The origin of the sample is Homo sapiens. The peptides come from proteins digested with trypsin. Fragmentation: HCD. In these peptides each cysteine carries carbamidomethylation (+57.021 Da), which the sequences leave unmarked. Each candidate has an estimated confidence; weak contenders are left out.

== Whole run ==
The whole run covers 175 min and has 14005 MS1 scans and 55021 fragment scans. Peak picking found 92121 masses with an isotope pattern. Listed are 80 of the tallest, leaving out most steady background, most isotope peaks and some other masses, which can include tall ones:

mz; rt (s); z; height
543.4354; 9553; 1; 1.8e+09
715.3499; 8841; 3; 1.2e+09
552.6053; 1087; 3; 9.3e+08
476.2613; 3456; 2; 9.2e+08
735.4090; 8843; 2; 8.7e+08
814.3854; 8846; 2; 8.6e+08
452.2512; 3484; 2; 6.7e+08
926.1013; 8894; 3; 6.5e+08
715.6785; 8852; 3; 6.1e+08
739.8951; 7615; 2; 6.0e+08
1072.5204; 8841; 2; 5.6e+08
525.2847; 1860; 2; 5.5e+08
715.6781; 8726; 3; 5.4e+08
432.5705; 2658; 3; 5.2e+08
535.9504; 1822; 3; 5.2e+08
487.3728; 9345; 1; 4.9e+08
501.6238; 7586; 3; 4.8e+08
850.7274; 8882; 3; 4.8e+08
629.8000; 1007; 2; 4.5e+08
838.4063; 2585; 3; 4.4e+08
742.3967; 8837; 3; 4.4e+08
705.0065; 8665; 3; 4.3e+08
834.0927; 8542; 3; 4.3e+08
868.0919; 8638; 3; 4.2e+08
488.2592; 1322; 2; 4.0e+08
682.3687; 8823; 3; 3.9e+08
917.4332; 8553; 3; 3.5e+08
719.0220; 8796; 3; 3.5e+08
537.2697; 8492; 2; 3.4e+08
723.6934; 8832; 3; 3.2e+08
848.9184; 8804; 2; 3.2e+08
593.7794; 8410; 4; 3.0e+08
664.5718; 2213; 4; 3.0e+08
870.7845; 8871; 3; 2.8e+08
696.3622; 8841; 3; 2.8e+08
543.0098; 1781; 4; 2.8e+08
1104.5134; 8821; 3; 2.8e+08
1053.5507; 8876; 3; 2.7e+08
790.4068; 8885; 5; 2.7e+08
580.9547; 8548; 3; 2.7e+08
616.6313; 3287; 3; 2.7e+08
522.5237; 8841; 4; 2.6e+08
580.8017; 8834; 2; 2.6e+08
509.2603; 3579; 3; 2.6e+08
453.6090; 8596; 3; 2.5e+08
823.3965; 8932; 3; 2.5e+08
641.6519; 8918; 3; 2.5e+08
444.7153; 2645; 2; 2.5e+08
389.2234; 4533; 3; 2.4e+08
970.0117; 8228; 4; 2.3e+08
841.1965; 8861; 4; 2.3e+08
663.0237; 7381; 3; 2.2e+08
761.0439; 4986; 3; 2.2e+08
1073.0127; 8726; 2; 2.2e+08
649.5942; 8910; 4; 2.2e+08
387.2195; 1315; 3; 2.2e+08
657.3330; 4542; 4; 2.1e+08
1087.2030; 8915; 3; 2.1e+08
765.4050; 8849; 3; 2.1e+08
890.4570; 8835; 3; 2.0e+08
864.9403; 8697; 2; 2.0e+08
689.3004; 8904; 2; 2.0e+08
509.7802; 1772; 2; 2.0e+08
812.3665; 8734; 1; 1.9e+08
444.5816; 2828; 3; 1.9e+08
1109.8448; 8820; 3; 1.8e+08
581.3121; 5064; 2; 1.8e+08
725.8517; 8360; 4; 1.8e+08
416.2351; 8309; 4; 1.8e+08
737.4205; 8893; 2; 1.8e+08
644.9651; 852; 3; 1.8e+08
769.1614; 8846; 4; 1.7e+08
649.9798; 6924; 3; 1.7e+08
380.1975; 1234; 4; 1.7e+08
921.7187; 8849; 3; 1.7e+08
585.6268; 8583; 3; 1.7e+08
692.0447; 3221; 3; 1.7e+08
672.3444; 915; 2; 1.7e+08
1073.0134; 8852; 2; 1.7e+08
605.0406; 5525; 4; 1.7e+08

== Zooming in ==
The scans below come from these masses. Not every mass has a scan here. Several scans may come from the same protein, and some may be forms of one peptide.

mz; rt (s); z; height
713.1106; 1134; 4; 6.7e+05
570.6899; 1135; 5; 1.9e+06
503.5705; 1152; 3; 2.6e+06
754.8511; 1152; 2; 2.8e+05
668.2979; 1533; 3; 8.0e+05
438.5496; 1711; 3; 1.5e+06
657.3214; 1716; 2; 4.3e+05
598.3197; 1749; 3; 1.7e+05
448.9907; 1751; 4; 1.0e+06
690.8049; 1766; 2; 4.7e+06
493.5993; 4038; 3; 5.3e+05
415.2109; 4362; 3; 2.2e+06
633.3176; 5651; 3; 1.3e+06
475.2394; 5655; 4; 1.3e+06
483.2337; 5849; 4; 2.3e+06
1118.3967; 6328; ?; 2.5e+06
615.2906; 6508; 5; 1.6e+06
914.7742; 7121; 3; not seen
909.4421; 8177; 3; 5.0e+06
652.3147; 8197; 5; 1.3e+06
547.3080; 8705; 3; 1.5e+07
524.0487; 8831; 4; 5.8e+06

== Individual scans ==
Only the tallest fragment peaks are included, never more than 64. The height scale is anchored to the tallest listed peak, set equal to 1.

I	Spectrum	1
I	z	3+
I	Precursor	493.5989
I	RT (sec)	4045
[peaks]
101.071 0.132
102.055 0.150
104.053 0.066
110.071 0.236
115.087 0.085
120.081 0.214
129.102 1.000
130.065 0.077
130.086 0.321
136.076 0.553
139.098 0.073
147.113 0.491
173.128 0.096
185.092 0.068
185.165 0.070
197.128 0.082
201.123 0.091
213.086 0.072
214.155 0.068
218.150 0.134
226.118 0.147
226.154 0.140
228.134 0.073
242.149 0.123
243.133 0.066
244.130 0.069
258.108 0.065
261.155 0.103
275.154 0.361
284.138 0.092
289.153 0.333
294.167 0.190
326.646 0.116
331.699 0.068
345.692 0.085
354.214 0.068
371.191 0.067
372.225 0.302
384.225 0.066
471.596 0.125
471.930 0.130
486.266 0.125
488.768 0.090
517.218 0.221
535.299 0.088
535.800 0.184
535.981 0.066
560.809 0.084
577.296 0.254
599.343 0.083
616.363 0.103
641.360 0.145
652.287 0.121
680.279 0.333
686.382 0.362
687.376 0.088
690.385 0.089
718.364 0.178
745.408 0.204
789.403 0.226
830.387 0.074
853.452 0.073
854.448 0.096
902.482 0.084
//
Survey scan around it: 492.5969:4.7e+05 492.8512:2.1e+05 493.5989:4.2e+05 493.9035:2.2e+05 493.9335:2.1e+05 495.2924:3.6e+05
Putative peptide: RHPWIAGDTALNK [high]
Protein: Calcium/calmodulin-dependent protein kinase type 1D (CAMK1D, Q8IU85)
Fragment ions:
  147.113 y1
  261.155 y2
  718.364 y7
  789.403 y8
  902.482 y9
  294.167 b2
  577.296 b4
  289.153 b4²⁺
  690.385 b5
  345.692 b5²⁺
  129.102 y1-H2O
  130.086 y1-NH3
  244.130 y2-NH3
  242.149 internal-IAG
  110.071 imm. H

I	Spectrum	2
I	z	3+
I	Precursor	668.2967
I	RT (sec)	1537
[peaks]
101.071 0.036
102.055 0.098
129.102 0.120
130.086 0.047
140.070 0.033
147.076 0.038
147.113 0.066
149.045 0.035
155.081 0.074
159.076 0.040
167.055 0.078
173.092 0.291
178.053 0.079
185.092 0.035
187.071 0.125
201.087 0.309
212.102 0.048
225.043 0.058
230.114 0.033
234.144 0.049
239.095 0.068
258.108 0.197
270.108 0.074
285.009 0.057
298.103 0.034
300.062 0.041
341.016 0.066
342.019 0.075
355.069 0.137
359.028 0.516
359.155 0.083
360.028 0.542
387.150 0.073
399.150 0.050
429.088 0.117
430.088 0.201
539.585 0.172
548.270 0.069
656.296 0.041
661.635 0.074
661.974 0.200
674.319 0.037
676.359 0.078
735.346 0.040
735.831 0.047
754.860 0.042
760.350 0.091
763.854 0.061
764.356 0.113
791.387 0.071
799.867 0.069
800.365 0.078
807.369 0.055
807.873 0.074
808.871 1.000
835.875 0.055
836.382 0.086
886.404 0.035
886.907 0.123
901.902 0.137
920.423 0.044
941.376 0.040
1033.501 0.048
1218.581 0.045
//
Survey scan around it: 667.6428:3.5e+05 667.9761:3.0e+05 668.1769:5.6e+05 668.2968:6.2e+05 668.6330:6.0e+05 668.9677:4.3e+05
Putative peptide: AEGEPGDEGQLEDKGSQEK [high]
Protein: Transcription elongation factor A protein-like 6 (TCEAL6, Q6IPX3)
Fragment ions:
  147.113 y1
  548.270 y5
  676.359 y6
  791.387 y7
  920.423 y8
  1033.501 y9
  1218.581 y11
  674.319 y12²⁺
  760.350 y14²⁺
  808.871 y15²⁺
  901.902 y17²⁺
  201.087 b2
  258.108 b3
  387.150 b4
  129.102 y1-H2O
  130.086 y1-NH3
  799.867 y15-H2O²⁺
  800.365 y15-NH3²⁺
  173.092 a2
  230.114 a3
  359.155 a4
  270.108 internal-PGD
  399.150 internal-EPGD
  101.071 imm. Q
  102.055 imm. E

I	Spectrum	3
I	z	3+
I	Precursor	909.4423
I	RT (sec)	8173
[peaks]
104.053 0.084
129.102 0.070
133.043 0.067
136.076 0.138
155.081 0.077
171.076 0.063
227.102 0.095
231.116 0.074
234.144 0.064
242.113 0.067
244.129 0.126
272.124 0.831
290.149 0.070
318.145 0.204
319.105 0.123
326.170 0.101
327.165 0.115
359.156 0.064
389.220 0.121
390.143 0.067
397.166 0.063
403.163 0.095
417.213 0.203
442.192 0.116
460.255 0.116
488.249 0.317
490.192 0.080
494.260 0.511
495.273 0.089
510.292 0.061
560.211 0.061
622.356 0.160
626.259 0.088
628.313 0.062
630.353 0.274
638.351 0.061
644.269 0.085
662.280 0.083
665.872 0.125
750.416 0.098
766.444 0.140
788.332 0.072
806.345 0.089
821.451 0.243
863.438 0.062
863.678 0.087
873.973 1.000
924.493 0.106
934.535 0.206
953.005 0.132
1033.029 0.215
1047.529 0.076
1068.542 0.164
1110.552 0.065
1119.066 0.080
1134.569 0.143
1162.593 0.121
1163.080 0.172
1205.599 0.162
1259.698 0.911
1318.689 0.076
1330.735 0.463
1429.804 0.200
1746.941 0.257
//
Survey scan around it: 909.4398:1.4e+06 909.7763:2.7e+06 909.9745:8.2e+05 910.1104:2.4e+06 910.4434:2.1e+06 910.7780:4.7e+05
Putative peptide: GDVMSTACGTPGYVAPEVLAQKPYSK [high]
Protein: Calcium/calmodulin-dependent protein kinase type 1D (CAMK1D, Q8IU85)
Fragment ions:
  234.144 y2
  494.260 y4
  622.356 y5
  750.416 y6
  821.451 y7
  934.535 y8
  1259.698 y11
  630.353 y11²⁺
  1330.735 y12
  665.872 y12²⁺
  1429.804 y13
  1746.941 y16
  873.973 y16²⁺
  924.493 y17²⁺
  953.005 y18²⁺
  1033.029 y19²⁺
  1068.542 y20²⁺
  1119.066 y21²⁺
  272.124 b3
  403.163 b4
  490.192 b5
  662.280 b7
  129.102 y1-H2O
  1110.552 y21-NH3²⁺
  644.269 b7-H2O
  244.129 a3
  155.081 internal-PG
  227.102 internal-PE
  231.116 internal-VM
  318.145 internal-VMS
  319.105 internal-CGT
  326.170 internal-PEV
  389.220 internal-KPY
  390.143 internal-TACG
  417.213 internal-PGYV
  488.249 internal-PGYVA
  510.292 internal-PEVLA
  638.351 internal-PEVLAQ
  104.053 imm. M
  133.043 imm. C(cam)
  136.076 imm. Y

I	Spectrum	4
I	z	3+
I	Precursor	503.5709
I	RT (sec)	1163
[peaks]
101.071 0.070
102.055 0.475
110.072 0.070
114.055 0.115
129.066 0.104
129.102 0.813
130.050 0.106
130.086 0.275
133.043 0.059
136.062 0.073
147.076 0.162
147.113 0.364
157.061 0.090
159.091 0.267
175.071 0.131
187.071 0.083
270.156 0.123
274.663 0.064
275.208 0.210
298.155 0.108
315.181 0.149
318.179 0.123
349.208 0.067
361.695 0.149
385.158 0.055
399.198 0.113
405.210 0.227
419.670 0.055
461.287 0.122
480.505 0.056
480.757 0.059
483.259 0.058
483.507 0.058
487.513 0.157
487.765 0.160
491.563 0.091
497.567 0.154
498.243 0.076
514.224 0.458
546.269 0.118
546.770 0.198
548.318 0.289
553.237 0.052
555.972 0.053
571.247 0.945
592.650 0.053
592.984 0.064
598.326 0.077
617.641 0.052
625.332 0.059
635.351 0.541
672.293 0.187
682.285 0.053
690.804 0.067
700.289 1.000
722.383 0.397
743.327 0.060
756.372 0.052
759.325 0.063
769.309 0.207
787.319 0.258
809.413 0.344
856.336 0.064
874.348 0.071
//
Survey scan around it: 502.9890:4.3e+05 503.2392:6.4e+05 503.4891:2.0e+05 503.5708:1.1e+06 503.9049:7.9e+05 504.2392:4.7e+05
Putative peptide: (carb)-ARENGESSSSWKK [fairly high]
Protein: Calcium/calmodulin-dependent protein kinase type 1D (CAMK1D, Q8IU85)
Fragment ions:
  147.113 y1
  275.208 y2
  461.287 y3
  548.318 y4
  274.663 y4²⁺
  635.351 y5
  318.179 y5²⁺
  722.383 y6
  361.695 y6²⁺
  809.413 y7
  405.210 y7²⁺
  498.243 y9²⁺
  129.102 y1-H2O
  130.086 y1-NH3
  682.285 b6-H2O
  497.567 parent-H2O³⁺
  147.076 internal-SS-CO
  157.061 internal-SS-H2O
  175.071 internal-SS
  187.071 internal-GE
  315.181 internal-WK
  102.055 imm. E
  159.091 imm. W

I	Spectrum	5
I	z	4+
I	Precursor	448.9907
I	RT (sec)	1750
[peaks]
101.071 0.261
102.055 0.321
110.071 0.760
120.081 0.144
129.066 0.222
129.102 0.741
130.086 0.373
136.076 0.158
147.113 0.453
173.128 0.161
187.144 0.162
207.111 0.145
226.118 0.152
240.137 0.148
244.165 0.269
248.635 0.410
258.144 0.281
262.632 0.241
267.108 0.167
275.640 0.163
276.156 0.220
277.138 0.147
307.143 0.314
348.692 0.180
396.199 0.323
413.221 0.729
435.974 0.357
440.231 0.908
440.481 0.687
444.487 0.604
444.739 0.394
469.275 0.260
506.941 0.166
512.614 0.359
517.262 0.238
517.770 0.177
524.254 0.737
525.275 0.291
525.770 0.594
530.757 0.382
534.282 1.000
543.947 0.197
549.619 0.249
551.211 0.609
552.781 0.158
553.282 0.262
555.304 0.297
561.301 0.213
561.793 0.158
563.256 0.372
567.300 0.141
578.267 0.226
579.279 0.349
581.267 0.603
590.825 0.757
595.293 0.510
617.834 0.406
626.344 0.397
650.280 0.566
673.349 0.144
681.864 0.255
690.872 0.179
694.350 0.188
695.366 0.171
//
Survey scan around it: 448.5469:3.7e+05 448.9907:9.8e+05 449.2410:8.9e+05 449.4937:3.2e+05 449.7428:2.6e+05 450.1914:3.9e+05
Putative peptide: EQRQALQRELQHEK [high]
Protein: RUN and FYVE domain-containing protein 1 (RUFY1, Q96T51)
Fragment ions:
  147.113 y1
  276.156 y2
  207.111 y3²⁺
  534.282 y8²⁺
  590.825 y9²⁺
  626.344 y10²⁺
  512.614 y12³⁺
  555.304 y13³⁺
  690.872 b11²⁺
  549.619 b13³⁺
  129.102 y1-H2O
  130.086 y1-NH3
  258.144 y2-H2O
  525.275 y8-H2O²⁺
  525.770 y8-NH3²⁺
  396.199 b3-H2O
  524.254 b4-H2O
  262.632 b4-H2O²⁺
  595.293 b5-H2O
  617.834 b10-H2O²⁺
  681.864 b11-H2O²⁺
  102.055 a1
  444.487 parent-H2O⁴⁺
  444.739 parent-NH3⁴⁺
  267.108 internal-HE
  101.071 imm. Q
  110.071 imm. H

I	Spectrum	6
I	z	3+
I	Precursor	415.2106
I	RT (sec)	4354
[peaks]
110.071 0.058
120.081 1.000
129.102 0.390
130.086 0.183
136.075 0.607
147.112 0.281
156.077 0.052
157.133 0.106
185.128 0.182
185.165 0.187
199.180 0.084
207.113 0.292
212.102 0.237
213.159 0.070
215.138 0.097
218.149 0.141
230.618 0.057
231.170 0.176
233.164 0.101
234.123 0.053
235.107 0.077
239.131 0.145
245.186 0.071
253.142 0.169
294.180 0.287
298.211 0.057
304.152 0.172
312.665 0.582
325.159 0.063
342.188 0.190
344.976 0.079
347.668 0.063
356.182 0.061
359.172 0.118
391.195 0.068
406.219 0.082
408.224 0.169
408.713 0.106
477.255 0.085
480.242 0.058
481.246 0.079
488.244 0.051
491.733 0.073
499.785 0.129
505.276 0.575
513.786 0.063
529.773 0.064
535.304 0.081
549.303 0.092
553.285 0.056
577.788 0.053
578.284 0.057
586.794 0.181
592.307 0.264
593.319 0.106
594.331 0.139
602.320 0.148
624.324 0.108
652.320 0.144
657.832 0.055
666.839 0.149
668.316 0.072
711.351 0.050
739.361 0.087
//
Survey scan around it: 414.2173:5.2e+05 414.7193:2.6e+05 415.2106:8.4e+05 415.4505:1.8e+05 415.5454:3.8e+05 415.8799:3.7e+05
Putative peptide: ANRYFSPNFK [high]
Protein: Phosphatidylinositol 3,4,5-trisphosphate 3-phosphatase and dual-specificity protein phosphatase PTEN (PTEN, P60484)
Fragment ions:
  147.112 y1
  294.180 y2
  408.224 y3
  505.276 y4
  253.142 y4²⁺
  592.307 y5
  529.773 y8²⁺
  586.794 y9²⁺
  342.188 b3
  652.320 b5
  129.102 y1-H2O
  130.086 y1-NH3
  391.195 y3-NH3
  488.244 y4-NH3
  577.788 y9-H2O²⁺
  578.284 y9-NH3²⁺
  325.159 b3-NH3
  624.324 a5
  207.113 internal-FS-CO
  212.102 internal-PN
  235.107 internal-FS
  359.172 internal-PNF
  120.081 imm. F
  136.075 imm. Y

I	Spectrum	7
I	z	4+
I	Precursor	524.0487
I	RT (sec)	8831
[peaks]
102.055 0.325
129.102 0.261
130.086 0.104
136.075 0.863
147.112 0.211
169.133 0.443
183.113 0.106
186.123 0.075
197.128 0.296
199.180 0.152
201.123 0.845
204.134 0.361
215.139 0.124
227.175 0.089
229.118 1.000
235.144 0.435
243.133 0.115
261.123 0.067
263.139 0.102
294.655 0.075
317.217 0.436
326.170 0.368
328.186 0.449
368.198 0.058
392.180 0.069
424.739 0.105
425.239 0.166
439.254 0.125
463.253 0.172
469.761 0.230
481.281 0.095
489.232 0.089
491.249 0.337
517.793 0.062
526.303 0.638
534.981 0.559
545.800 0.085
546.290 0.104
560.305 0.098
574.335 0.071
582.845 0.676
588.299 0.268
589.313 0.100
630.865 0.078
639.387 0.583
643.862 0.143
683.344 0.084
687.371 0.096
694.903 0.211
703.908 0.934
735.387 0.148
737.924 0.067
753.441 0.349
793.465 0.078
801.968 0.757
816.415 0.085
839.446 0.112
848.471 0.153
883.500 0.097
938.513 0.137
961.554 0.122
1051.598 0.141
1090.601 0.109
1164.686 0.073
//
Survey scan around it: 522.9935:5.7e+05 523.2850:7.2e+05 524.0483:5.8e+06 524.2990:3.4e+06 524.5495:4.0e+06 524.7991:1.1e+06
Putative peptide: VEVYPVELLLVRHNDLGK [high]
Protein: Ubiquitin carboxyl-terminal hydrolase 11 (USP11, P51784)
Fragment ions:
  147.112 y1
  204.134 y2
  317.217 y3
  546.290 y5
  683.344 y6
  839.446 y7
  938.513 y8
  469.761 y8²⁺
  1051.598 y9
  526.303 y9²⁺
  1164.686 y10
  582.845 y10²⁺
  639.387 y11²⁺
  703.908 y12²⁺
  753.441 y13²⁺
  801.968 y14²⁺
  534.981 y14³⁺
  883.500 y15²⁺
  229.118 b2
  328.186 b3
  491.249 b4
  588.299 b5
  687.371 b6
  816.415 b7
  129.102 y1-H2O
  130.086 y1-NH3
  186.123 y2-H2O
  517.793 y9-NH3²⁺
  574.335 y10-NH3²⁺
  694.903 y12-H2O²⁺
  201.123 a2
  463.253 a4
  560.305 a5
  169.133 internal-PV-CO
  197.128 internal-PV
  199.180 internal-LL-CO
  215.139 internal-EL-CO
  227.175 internal-LL
  235.144 internal-VY-CO
  243.133 internal-EL
  261.123 internal-YP
  263.139 internal-VY
  326.170 internal-PVE
  392.180 internal-EVY
  439.254 internal-PVEL
  489.232 internal-EVYP
  102.055 imm. E
  136.075 imm. Y

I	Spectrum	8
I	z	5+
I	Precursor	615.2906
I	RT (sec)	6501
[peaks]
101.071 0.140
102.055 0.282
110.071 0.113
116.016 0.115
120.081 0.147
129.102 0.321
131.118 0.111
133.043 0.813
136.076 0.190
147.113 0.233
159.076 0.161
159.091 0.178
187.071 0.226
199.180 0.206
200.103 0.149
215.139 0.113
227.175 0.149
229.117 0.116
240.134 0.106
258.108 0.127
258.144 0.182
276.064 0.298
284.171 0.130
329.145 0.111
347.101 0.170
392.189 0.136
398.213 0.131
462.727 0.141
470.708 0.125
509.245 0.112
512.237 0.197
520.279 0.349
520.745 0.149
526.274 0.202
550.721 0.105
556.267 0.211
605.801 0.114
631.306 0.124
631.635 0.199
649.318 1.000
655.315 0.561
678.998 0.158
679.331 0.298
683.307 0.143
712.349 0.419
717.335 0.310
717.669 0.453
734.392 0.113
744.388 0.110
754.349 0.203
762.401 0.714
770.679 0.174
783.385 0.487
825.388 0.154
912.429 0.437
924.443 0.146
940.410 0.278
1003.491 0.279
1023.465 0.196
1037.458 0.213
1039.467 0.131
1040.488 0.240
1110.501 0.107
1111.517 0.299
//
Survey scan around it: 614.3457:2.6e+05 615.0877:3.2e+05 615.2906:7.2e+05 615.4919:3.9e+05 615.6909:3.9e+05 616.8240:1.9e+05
Putative peptide: KEYVELCDAAGRPDQEVAQEAWQNHK at M+1 [high]
Protein: Ubiquitin carboxyl-terminal hydrolase 11 (USP11, P51784)
Fragment ions:
  147.113 y1
  284.171 y2
  398.213 y3
  526.274 y4
  712.349 y5
  783.385 y6
  912.429 y7
  1040.488 y8
  520.745 y8²⁺
  1111.517 y9
  556.267 y9²⁺
  605.801 y10²⁺
  631.635 y16³⁺
  655.315 y17³⁺
  678.998 y18³⁺
  717.335 y19³⁺
  770.679 y20³⁺
  258.144 b2
  520.279 b4
  649.318 b5
  762.401 b6
  1037.458 b8
  129.102 y1-H2O
  509.245 y4-NH3
  1023.465 y8-NH3
  512.237 y8-NH3²⁺
  240.134 b2-H2O
  631.306 b5-H2O
  744.388 b6-H2O
  159.076 internal-DA-CO
  187.071 internal-DA
  200.103 internal-AQ
  229.117 internal-VE
  258.108 internal-QE
  276.064 internal-CD
  329.145 internal-AQE
  347.101 internal-CDA
  101.071 imm. Q
  102.055 imm. E
  110.071 imm. H
  133.043 imm. C(cam)
  136.076 imm. Y
  159.091 imm. W
  679.331 y18³⁺ 13C
  717.669 y19³⁺ 13C

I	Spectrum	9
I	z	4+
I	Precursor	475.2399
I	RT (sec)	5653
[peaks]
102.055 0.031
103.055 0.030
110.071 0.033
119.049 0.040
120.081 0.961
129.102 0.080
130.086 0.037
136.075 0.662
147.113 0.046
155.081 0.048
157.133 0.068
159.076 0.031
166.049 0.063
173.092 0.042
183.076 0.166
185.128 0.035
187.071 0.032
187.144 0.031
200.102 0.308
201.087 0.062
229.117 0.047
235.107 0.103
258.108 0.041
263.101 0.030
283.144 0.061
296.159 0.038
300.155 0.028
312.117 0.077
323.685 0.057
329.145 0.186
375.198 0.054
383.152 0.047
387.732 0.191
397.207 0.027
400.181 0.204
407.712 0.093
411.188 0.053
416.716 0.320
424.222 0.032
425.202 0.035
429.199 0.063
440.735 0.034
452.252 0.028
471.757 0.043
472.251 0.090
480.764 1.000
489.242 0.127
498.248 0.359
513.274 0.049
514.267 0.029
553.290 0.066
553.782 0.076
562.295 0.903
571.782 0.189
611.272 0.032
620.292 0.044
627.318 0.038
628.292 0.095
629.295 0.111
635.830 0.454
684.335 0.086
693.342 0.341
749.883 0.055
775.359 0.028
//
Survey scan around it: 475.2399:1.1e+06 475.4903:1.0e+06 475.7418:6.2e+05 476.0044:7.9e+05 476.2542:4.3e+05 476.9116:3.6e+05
Putative peptide: AQEALDFYGEVRTRDK [high]
Protein: Phosphatidylinositol 3,4,5-trisphosphate 3-phosphatase and dual-specificity protein phosphatase PTEN (PTEN, P60484)
Fragment ions:
  147.113 y1
  387.732 y6²⁺
  452.252 y7²⁺
  480.764 y8²⁺
  562.295 y9²⁺
  375.198 y9³⁺
  635.830 y10²⁺
  424.222 y10³⁺
  693.342 y11²⁺
  749.883 y12²⁺
  200.102 b2
  329.145 b3
  400.181 b4
  628.292 b6
  775.359 b7
  129.102 y1-H2O
  130.086 y1-NH3
  471.757 y8-H2O²⁺
  472.251 y8-NH3²⁺
  553.290 y9-H2O²⁺
  553.782 y9-NH3²⁺
  627.318 y10-NH3²⁺
  684.335 y11-H2O²⁺
  183.076 b2-NH3
  312.117 b3-NH3
  383.152 b4-NH3
  157.133 internal-AL-CO
  159.076 internal-GE-CO
  173.092 internal-EA-CO
  185.128 internal-AL
  187.071 internal-GE
  201.087 internal-EA
  229.117 internal-LD
  235.107 internal-DF-CO
  258.108 internal-QE
  263.101 internal-DF
  300.155 internal-ALD
  429.199 internal-EALD
  102.055 imm. E
  120.081 imm. F
  136.075 imm. Y

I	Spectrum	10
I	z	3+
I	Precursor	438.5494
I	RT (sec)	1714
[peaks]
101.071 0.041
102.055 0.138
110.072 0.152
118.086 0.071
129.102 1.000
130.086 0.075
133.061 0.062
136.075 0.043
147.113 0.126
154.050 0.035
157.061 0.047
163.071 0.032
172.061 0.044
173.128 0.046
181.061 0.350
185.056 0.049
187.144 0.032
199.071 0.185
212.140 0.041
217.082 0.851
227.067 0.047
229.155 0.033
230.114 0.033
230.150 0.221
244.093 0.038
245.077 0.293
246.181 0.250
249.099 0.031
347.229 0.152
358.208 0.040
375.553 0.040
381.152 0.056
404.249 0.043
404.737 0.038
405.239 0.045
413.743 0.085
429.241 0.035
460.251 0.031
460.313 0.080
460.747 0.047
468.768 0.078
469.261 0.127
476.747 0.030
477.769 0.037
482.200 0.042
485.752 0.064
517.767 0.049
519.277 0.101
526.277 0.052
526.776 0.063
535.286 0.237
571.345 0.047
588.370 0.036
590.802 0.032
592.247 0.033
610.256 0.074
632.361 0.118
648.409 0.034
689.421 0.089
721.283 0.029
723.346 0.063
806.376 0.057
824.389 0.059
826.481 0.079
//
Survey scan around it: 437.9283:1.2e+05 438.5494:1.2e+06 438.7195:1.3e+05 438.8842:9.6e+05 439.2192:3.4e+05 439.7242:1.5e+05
Putative peptide: DEDQHTQITKV [high]
Protein: Phosphatidylinositol 3,4,5-trisphosphate 3-phosphatase and dual-specificity protein phosphatase PTEN (PTEN, P60484)
Fragment ions:
  118.086 y1
  246.181 y2
  347.229 y3
  460.313 y4
  588.370 y5
  689.421 y6
  826.481 y7
  413.743 y7²⁺
  477.769 y8²⁺
  535.286 y9²⁺
  245.077 b2
  229.155 y2-NH3
  571.345 y5-NH3
  404.737 y7-H2O²⁺
  468.768 y8-H2O²⁺
  469.261 y8-NH3²⁺
  526.277 y9-H2O²⁺
  526.776 y9-NH3²⁺
  590.802 y10-H2O²⁺
  227.067 b2-H2O
  217.082 a2
  212.140 internal-TK-H2O
  230.114 internal-TQ
  230.150 internal-TK
  244.093 internal-DQ
  381.152 internal-DQH
  482.200 internal-DQHT
  101.071 imm. Q
  102.055 imm. E
  110.072 imm. H

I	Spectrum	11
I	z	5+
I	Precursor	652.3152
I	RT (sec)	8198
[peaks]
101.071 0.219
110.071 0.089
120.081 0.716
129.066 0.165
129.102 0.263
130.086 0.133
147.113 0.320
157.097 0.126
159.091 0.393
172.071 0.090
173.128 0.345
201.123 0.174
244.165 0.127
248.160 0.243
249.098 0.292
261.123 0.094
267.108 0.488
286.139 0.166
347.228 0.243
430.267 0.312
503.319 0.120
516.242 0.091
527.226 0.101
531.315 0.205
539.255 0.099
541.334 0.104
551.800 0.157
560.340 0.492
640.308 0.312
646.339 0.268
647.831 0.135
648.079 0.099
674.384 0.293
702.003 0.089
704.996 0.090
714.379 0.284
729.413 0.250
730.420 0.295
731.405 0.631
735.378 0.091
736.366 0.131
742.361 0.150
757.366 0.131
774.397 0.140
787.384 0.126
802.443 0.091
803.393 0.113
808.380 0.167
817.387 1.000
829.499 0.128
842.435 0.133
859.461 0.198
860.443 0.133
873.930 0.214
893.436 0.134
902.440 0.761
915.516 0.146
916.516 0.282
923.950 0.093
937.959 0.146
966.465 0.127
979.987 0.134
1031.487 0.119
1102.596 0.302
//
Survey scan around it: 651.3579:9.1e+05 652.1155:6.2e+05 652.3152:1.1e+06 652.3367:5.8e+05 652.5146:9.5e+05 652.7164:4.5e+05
Putative peptide: EHPYLFSQCQAIHCRAILPCQDTPSVK at M+2 [fairly high]
Protein: Leukotriene A-4 hydrolase (LTA4H, P09960)
Fragment ions:
  147.113 y1
  430.267 y4
  531.315 y5
  646.339 y6
  774.397 y7
  1031.487 y9
  516.242 y9²⁺
  267.108 b2
  527.226 b4
  640.308 b5
  787.384 b6
  742.361 b18³⁺
  129.102 y1-H2O
  130.086 y1-NH3
  757.366 y7-NH3
  249.098 b2-H2O
  286.139 internal-TPS
  736.366 internal-PYLFSQ
  101.071 imm. Q
  110.071 imm. H
  120.081 imm. F

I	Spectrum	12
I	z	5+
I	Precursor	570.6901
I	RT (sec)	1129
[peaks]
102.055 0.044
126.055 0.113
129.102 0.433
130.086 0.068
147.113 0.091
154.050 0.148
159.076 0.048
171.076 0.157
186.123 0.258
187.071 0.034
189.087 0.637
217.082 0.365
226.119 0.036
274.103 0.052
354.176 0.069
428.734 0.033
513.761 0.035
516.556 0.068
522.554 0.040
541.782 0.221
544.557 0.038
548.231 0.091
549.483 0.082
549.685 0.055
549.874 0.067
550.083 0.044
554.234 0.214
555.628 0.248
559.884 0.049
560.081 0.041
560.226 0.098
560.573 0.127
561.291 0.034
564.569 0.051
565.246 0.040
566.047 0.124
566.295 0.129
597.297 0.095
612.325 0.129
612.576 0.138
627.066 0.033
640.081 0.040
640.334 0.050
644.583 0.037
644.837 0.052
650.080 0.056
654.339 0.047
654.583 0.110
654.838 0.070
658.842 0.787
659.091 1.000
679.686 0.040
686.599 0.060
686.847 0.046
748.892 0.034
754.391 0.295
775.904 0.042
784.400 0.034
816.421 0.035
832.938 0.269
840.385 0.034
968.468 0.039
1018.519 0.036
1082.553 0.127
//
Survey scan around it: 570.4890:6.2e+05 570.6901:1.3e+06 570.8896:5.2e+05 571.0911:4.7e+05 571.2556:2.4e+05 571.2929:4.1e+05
Putative peptide: SEGEGKPQGEGKPASQAKPEGQPRAAEK at M+1 [fairly high]
Protein: Transcription elongation factor A protein-like 6 (TCEAL6, Q6IPX3)
Fragment ions:
  147.113 y1
  428.734 y8²⁺
  1082.553 y10
  541.782 y10²⁺
  748.892 y14²⁺
  832.938 y16²⁺
  555.628 y16³⁺
  1018.519 y20²⁺
  754.391 y22³⁺
  217.082 b2
  274.103 b3
  129.102 y1-H2O
  130.086 y1-NH3
  775.904 y15-NH3²⁺
  189.087 a2
  597.297 internal-PQGEGK
  102.055 imm. E

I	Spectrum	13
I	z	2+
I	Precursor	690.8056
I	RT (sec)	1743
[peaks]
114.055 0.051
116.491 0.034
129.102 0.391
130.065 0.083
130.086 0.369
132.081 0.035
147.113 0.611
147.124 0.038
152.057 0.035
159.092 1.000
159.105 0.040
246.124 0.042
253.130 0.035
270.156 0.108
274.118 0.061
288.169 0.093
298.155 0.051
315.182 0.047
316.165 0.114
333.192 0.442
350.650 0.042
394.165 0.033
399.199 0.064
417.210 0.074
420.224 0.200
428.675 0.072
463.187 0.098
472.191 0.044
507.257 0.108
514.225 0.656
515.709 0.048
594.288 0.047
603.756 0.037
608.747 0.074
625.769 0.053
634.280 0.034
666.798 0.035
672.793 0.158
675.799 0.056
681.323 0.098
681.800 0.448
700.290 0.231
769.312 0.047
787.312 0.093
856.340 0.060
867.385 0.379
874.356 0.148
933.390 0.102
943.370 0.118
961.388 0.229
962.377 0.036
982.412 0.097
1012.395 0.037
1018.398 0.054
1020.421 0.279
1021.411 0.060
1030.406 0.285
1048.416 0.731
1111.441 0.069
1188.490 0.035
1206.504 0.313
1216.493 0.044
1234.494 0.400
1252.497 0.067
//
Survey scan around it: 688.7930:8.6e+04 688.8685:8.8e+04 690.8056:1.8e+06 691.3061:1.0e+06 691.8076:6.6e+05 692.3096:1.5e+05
Against scan 4, the neutral mass is about 128.09 Da lighter. The peaks in common include scan 4's y1. Shifted by that mass: scan 4's y3 to 333.192 (y2 here), y4 to 420.224 (y3 here), y5 to 507.257 (y4 here), y6 to 594.288 (y5 here), y7 to 681.323 (y6 here).
Putative peptide: (carb)-ARENGESSSSWK [medium]
Protein: Calcium/calmodulin-dependent protein kinase type 1D (CAMK1D, Q8IU85), if the peptide is right
Fragment ions:
  147.113 y1
  333.192 y2
  420.224 y3
  507.257 y4
  594.288 y5
  681.323 y6
  867.385 y8
  514.225 b4
  700.290 b6
  350.650 b6²⁺
  394.165 b7²⁺
  874.356 b8
  961.388 b9
  1048.416 b10
  1234.494 b11
  129.102 y1-H2O
  130.086 y1-NH3
  315.182 y2-H2O
  316.165 y2-NH3
  769.312 b7-H2O
  856.340 b8-H2O
  428.675 b8-H2O²⁺
  943.370 b9-H2O
  472.191 b9-H2O²⁺
  1030.406 b10-H2O
  515.709 b10-H2O²⁺
  1216.493 b11-H2O
  608.747 b11-H2O²⁺
  1206.504 a11
  681.800 parent-H2O²⁺
  246.124 internal-SW-CO
  274.118 internal-SW
  159.092 imm. W

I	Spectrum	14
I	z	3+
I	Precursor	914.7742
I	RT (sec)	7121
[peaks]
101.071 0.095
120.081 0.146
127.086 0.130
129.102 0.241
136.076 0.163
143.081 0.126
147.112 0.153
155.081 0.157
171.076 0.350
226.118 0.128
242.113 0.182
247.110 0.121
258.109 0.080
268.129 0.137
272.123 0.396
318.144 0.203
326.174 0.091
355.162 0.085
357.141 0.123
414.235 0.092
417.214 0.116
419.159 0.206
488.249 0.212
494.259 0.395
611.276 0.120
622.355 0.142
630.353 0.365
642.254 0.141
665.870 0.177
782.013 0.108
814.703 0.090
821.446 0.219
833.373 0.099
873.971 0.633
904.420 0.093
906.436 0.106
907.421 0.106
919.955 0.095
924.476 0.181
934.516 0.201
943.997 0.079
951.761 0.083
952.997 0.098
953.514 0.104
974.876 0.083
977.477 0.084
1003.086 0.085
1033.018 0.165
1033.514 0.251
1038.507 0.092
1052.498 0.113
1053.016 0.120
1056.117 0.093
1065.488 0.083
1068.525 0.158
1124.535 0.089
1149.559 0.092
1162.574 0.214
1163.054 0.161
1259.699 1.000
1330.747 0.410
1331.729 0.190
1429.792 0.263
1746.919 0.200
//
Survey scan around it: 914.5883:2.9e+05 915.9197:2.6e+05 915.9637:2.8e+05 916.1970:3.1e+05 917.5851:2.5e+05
Compared with scan 3, this peptide measures about 16.00 Da heavier. The peaks in common include that scan's y12, y12²⁺, y13, y16, y16²⁺, y18²⁺, y19²⁺ and y20²⁺. Moved by the same mass: that scan's b4 to 419.159.
Putative peptide: GDVM(ox)STACGTPGYVAPEVLAQKPYSK [high]
Protein: Calcium/calmodulin-dependent protein kinase type 1D (CAMK1D, Q8IU85)
Fragment ions:
  147.112 y1
  494.259 y4
  622.355 y5
  821.446 y7
  1259.699 y11
  630.353 y11²⁺
  1330.747 y12
  665.870 y12²⁺
  1429.792 y13
  1746.919 y16
  873.971 y16²⁺
  952.997 y18²⁺
  1033.018 y19²⁺
  1068.525 y20²⁺
  1162.574 y22²⁺
  272.123 b3
  419.159 b4
  129.102 y1-H2O
  943.997 y18-H2O²⁺
  355.162 b4-CH4SO
  127.086 internal-PG-CO
  155.081 internal-PG
  247.110 internal-VM(ox)
  318.144 internal-PGY
  417.214 internal-PGYV
  488.249 internal-PGYVA
  101.071 imm. Q
  136.076 imm. Y
  1033.514 y19²⁺ 13C

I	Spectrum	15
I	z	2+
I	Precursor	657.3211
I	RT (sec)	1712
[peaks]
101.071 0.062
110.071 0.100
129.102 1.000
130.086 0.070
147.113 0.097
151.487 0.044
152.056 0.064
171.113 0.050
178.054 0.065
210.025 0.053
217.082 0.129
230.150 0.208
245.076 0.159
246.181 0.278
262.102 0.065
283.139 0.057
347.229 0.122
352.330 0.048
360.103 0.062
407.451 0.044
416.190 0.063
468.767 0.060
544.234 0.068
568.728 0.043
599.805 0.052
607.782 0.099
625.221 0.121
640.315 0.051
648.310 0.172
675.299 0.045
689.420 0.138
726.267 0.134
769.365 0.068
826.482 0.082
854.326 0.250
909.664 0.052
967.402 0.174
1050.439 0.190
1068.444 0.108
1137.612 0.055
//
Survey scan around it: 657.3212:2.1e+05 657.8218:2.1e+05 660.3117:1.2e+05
The same neutral mass as scan 10, in a different charge state and at about the same time. Shared peaks include that scan's b2, y2, y3, y6 and y7.
Putative peptide: DEDQHTQITKV [high]
Protein: Phosphatidylinositol 3,4,5-trisphosphate 3-phosphatase and dual-specificity protein phosphatase PTEN (PTEN, P60484)
Fragment ions:
  246.181 y2
  347.229 y3
  689.420 y6
  826.482 y7
  599.805 y10²⁺
  245.076 b2
  360.103 b3
  625.221 b5
  726.267 b6
  854.326 b7
  967.402 b8
  1068.444 b9
  468.767 y8-H2O²⁺
  1050.439 b9-H2O
  217.082 a2
  648.310 parent-H2O²⁺
  230.150 internal-TK
  101.071 imm. Q
  110.071 imm. H

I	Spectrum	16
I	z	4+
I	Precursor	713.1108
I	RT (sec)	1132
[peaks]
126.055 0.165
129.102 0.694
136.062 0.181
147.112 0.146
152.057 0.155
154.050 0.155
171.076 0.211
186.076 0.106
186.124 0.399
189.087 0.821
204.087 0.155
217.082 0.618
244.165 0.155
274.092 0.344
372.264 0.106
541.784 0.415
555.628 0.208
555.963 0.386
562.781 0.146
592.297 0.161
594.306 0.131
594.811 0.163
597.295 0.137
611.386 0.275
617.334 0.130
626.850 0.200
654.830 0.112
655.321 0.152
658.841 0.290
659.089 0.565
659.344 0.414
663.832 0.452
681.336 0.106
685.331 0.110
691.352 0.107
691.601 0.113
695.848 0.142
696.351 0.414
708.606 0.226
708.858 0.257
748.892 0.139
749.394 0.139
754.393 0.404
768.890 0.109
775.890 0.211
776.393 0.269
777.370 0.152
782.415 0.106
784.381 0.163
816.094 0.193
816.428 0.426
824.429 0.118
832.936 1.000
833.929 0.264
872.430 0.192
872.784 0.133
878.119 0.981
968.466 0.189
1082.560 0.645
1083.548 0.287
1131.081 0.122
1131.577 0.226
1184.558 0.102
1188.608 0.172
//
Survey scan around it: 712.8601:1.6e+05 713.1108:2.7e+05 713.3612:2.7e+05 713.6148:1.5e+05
Putative peptide: SEGEGKPQGEGKPASQAKPEGQPRAAEK at M+1 [fairly high]
Protein: Transcription elongation factor A protein-like 6 (TCEAL6, Q6IPX3)
Fragment ions:
  147.112 y1
  1082.560 y10
  541.784 y10²⁺
  748.892 y14²⁺
  832.936 y16²⁺
  555.628 y16³⁺
  617.334 y18³⁺
  1131.081 y22²⁺
  754.393 y22³⁺
  816.094 y24³⁺
  878.119 y26³⁺
  658.841 y26⁴⁺
  217.082 b2
  1184.558 b12
  784.381 b16²⁺
  129.102 y1-H2O
  782.415 y7-NH3
  775.890 y15-NH3²⁺
  824.429 y16-NH3²⁺
  189.087 a2
  708.606 parent-NH3⁴⁺
  186.124 internal-GK
  597.295 internal-PQGEGK
  555.963 y16³⁺ 13C
  659.089 y26⁴⁺ 13C
  659.344 y26⁴⁺ 13C2
  708.858 parent-NH3⁴⁺ 13C
  749.394 y14²⁺ 13C
  776.393 y15-NH3²⁺ 13C
  816.428 y24³⁺ 13C
  1131.577 y22²⁺ 13C

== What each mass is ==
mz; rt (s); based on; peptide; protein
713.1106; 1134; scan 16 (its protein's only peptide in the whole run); SEGEGKPQGEGKPASQAKPEGQPRAAEK at M+1; TCEAL6 (rests on one peptide)
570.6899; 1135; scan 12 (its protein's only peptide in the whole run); SEGEGKPQGEGKPASQAKPEGQPRAAEK at M+1; TCEAL6 (rests on one peptide)
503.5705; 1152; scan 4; (carb)-ARENGESSSSWKK; CAMK1D
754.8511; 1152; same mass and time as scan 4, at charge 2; (carb)-ARENGESSSSWKK; CAMK1D
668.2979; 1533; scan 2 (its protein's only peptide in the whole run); AEGEPGDEGQLEDKGSQEK; TCEAL6 (rests on one peptide)
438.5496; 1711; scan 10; DEDQHTQITKV; PTEN
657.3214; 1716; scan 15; DEDQHTQITKV; PTEN
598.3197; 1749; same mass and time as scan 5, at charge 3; EQRQALQRELQHEK; RUFY1
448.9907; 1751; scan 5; EQRQALQRELQHEK; RUFY1
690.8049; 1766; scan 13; (carb)-ARENGESSSSWK (uncertain); CAMK1D, if the peptide is right
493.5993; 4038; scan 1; RHPWIAGDTALNK; CAMK1D
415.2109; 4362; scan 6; ANRYFSPNFK; PTEN
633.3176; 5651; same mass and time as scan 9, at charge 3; AQEALDFYGEVRTRDK; PTEN
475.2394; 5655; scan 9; AQEALDFYGEVRTRDK; PTEN
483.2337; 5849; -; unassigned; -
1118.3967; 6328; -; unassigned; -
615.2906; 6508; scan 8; KEYVELCDAAGRPDQEVAQEAWQNHK at M+1; USP11
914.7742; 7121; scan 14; GDVM(ox)STACGTPGYVAPEVLAQKPYSK; CAMK1D
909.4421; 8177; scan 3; GDVMSTACGTPGYVAPEVLAQKPYSK; CAMK1D
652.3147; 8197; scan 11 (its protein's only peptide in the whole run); EHPYLFSQCQAIHCRAILPCQDTPSVK at M+2; LTA4H (rests on one peptide)
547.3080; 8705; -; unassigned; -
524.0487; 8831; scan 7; VEVYPVELLLVRHNDLGK; USP11

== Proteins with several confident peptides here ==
- Scans 1, 3, 4 and 14: 3 peptides of Calcium/calmodulin-dependent protein kinase type 1D (CAMK1D, Q8IU85). These scans cover residues 2-14, 175-200 and 275-287 of its 385 residues. Scan 13 may belong here too.
- Scans 2, 12 and 16: 2 peptides of Transcription elongation factor A protein-like 6 (TCEAL6, Q6IPX3). These scans cover residues 50-68 and 72-99 of its 200 residues.
- Scans 6, 9, 10 and 15: 3 peptides of Phosphatidylinositol 3,4,5-trisphosphate 3-phosphatase and dual-specificity protein phosphatase PTEN (PTEN, P60484). These scans cover residues 148-163, 333-342 and 393-403 of its 403 residues.
- Scans 7 and 8: 2 peptides of Ubiquitin carboxyl-terminal hydrolase 11 (USP11, P51784). These scans cover residues 192-209 and 422-447 of its 963 residues.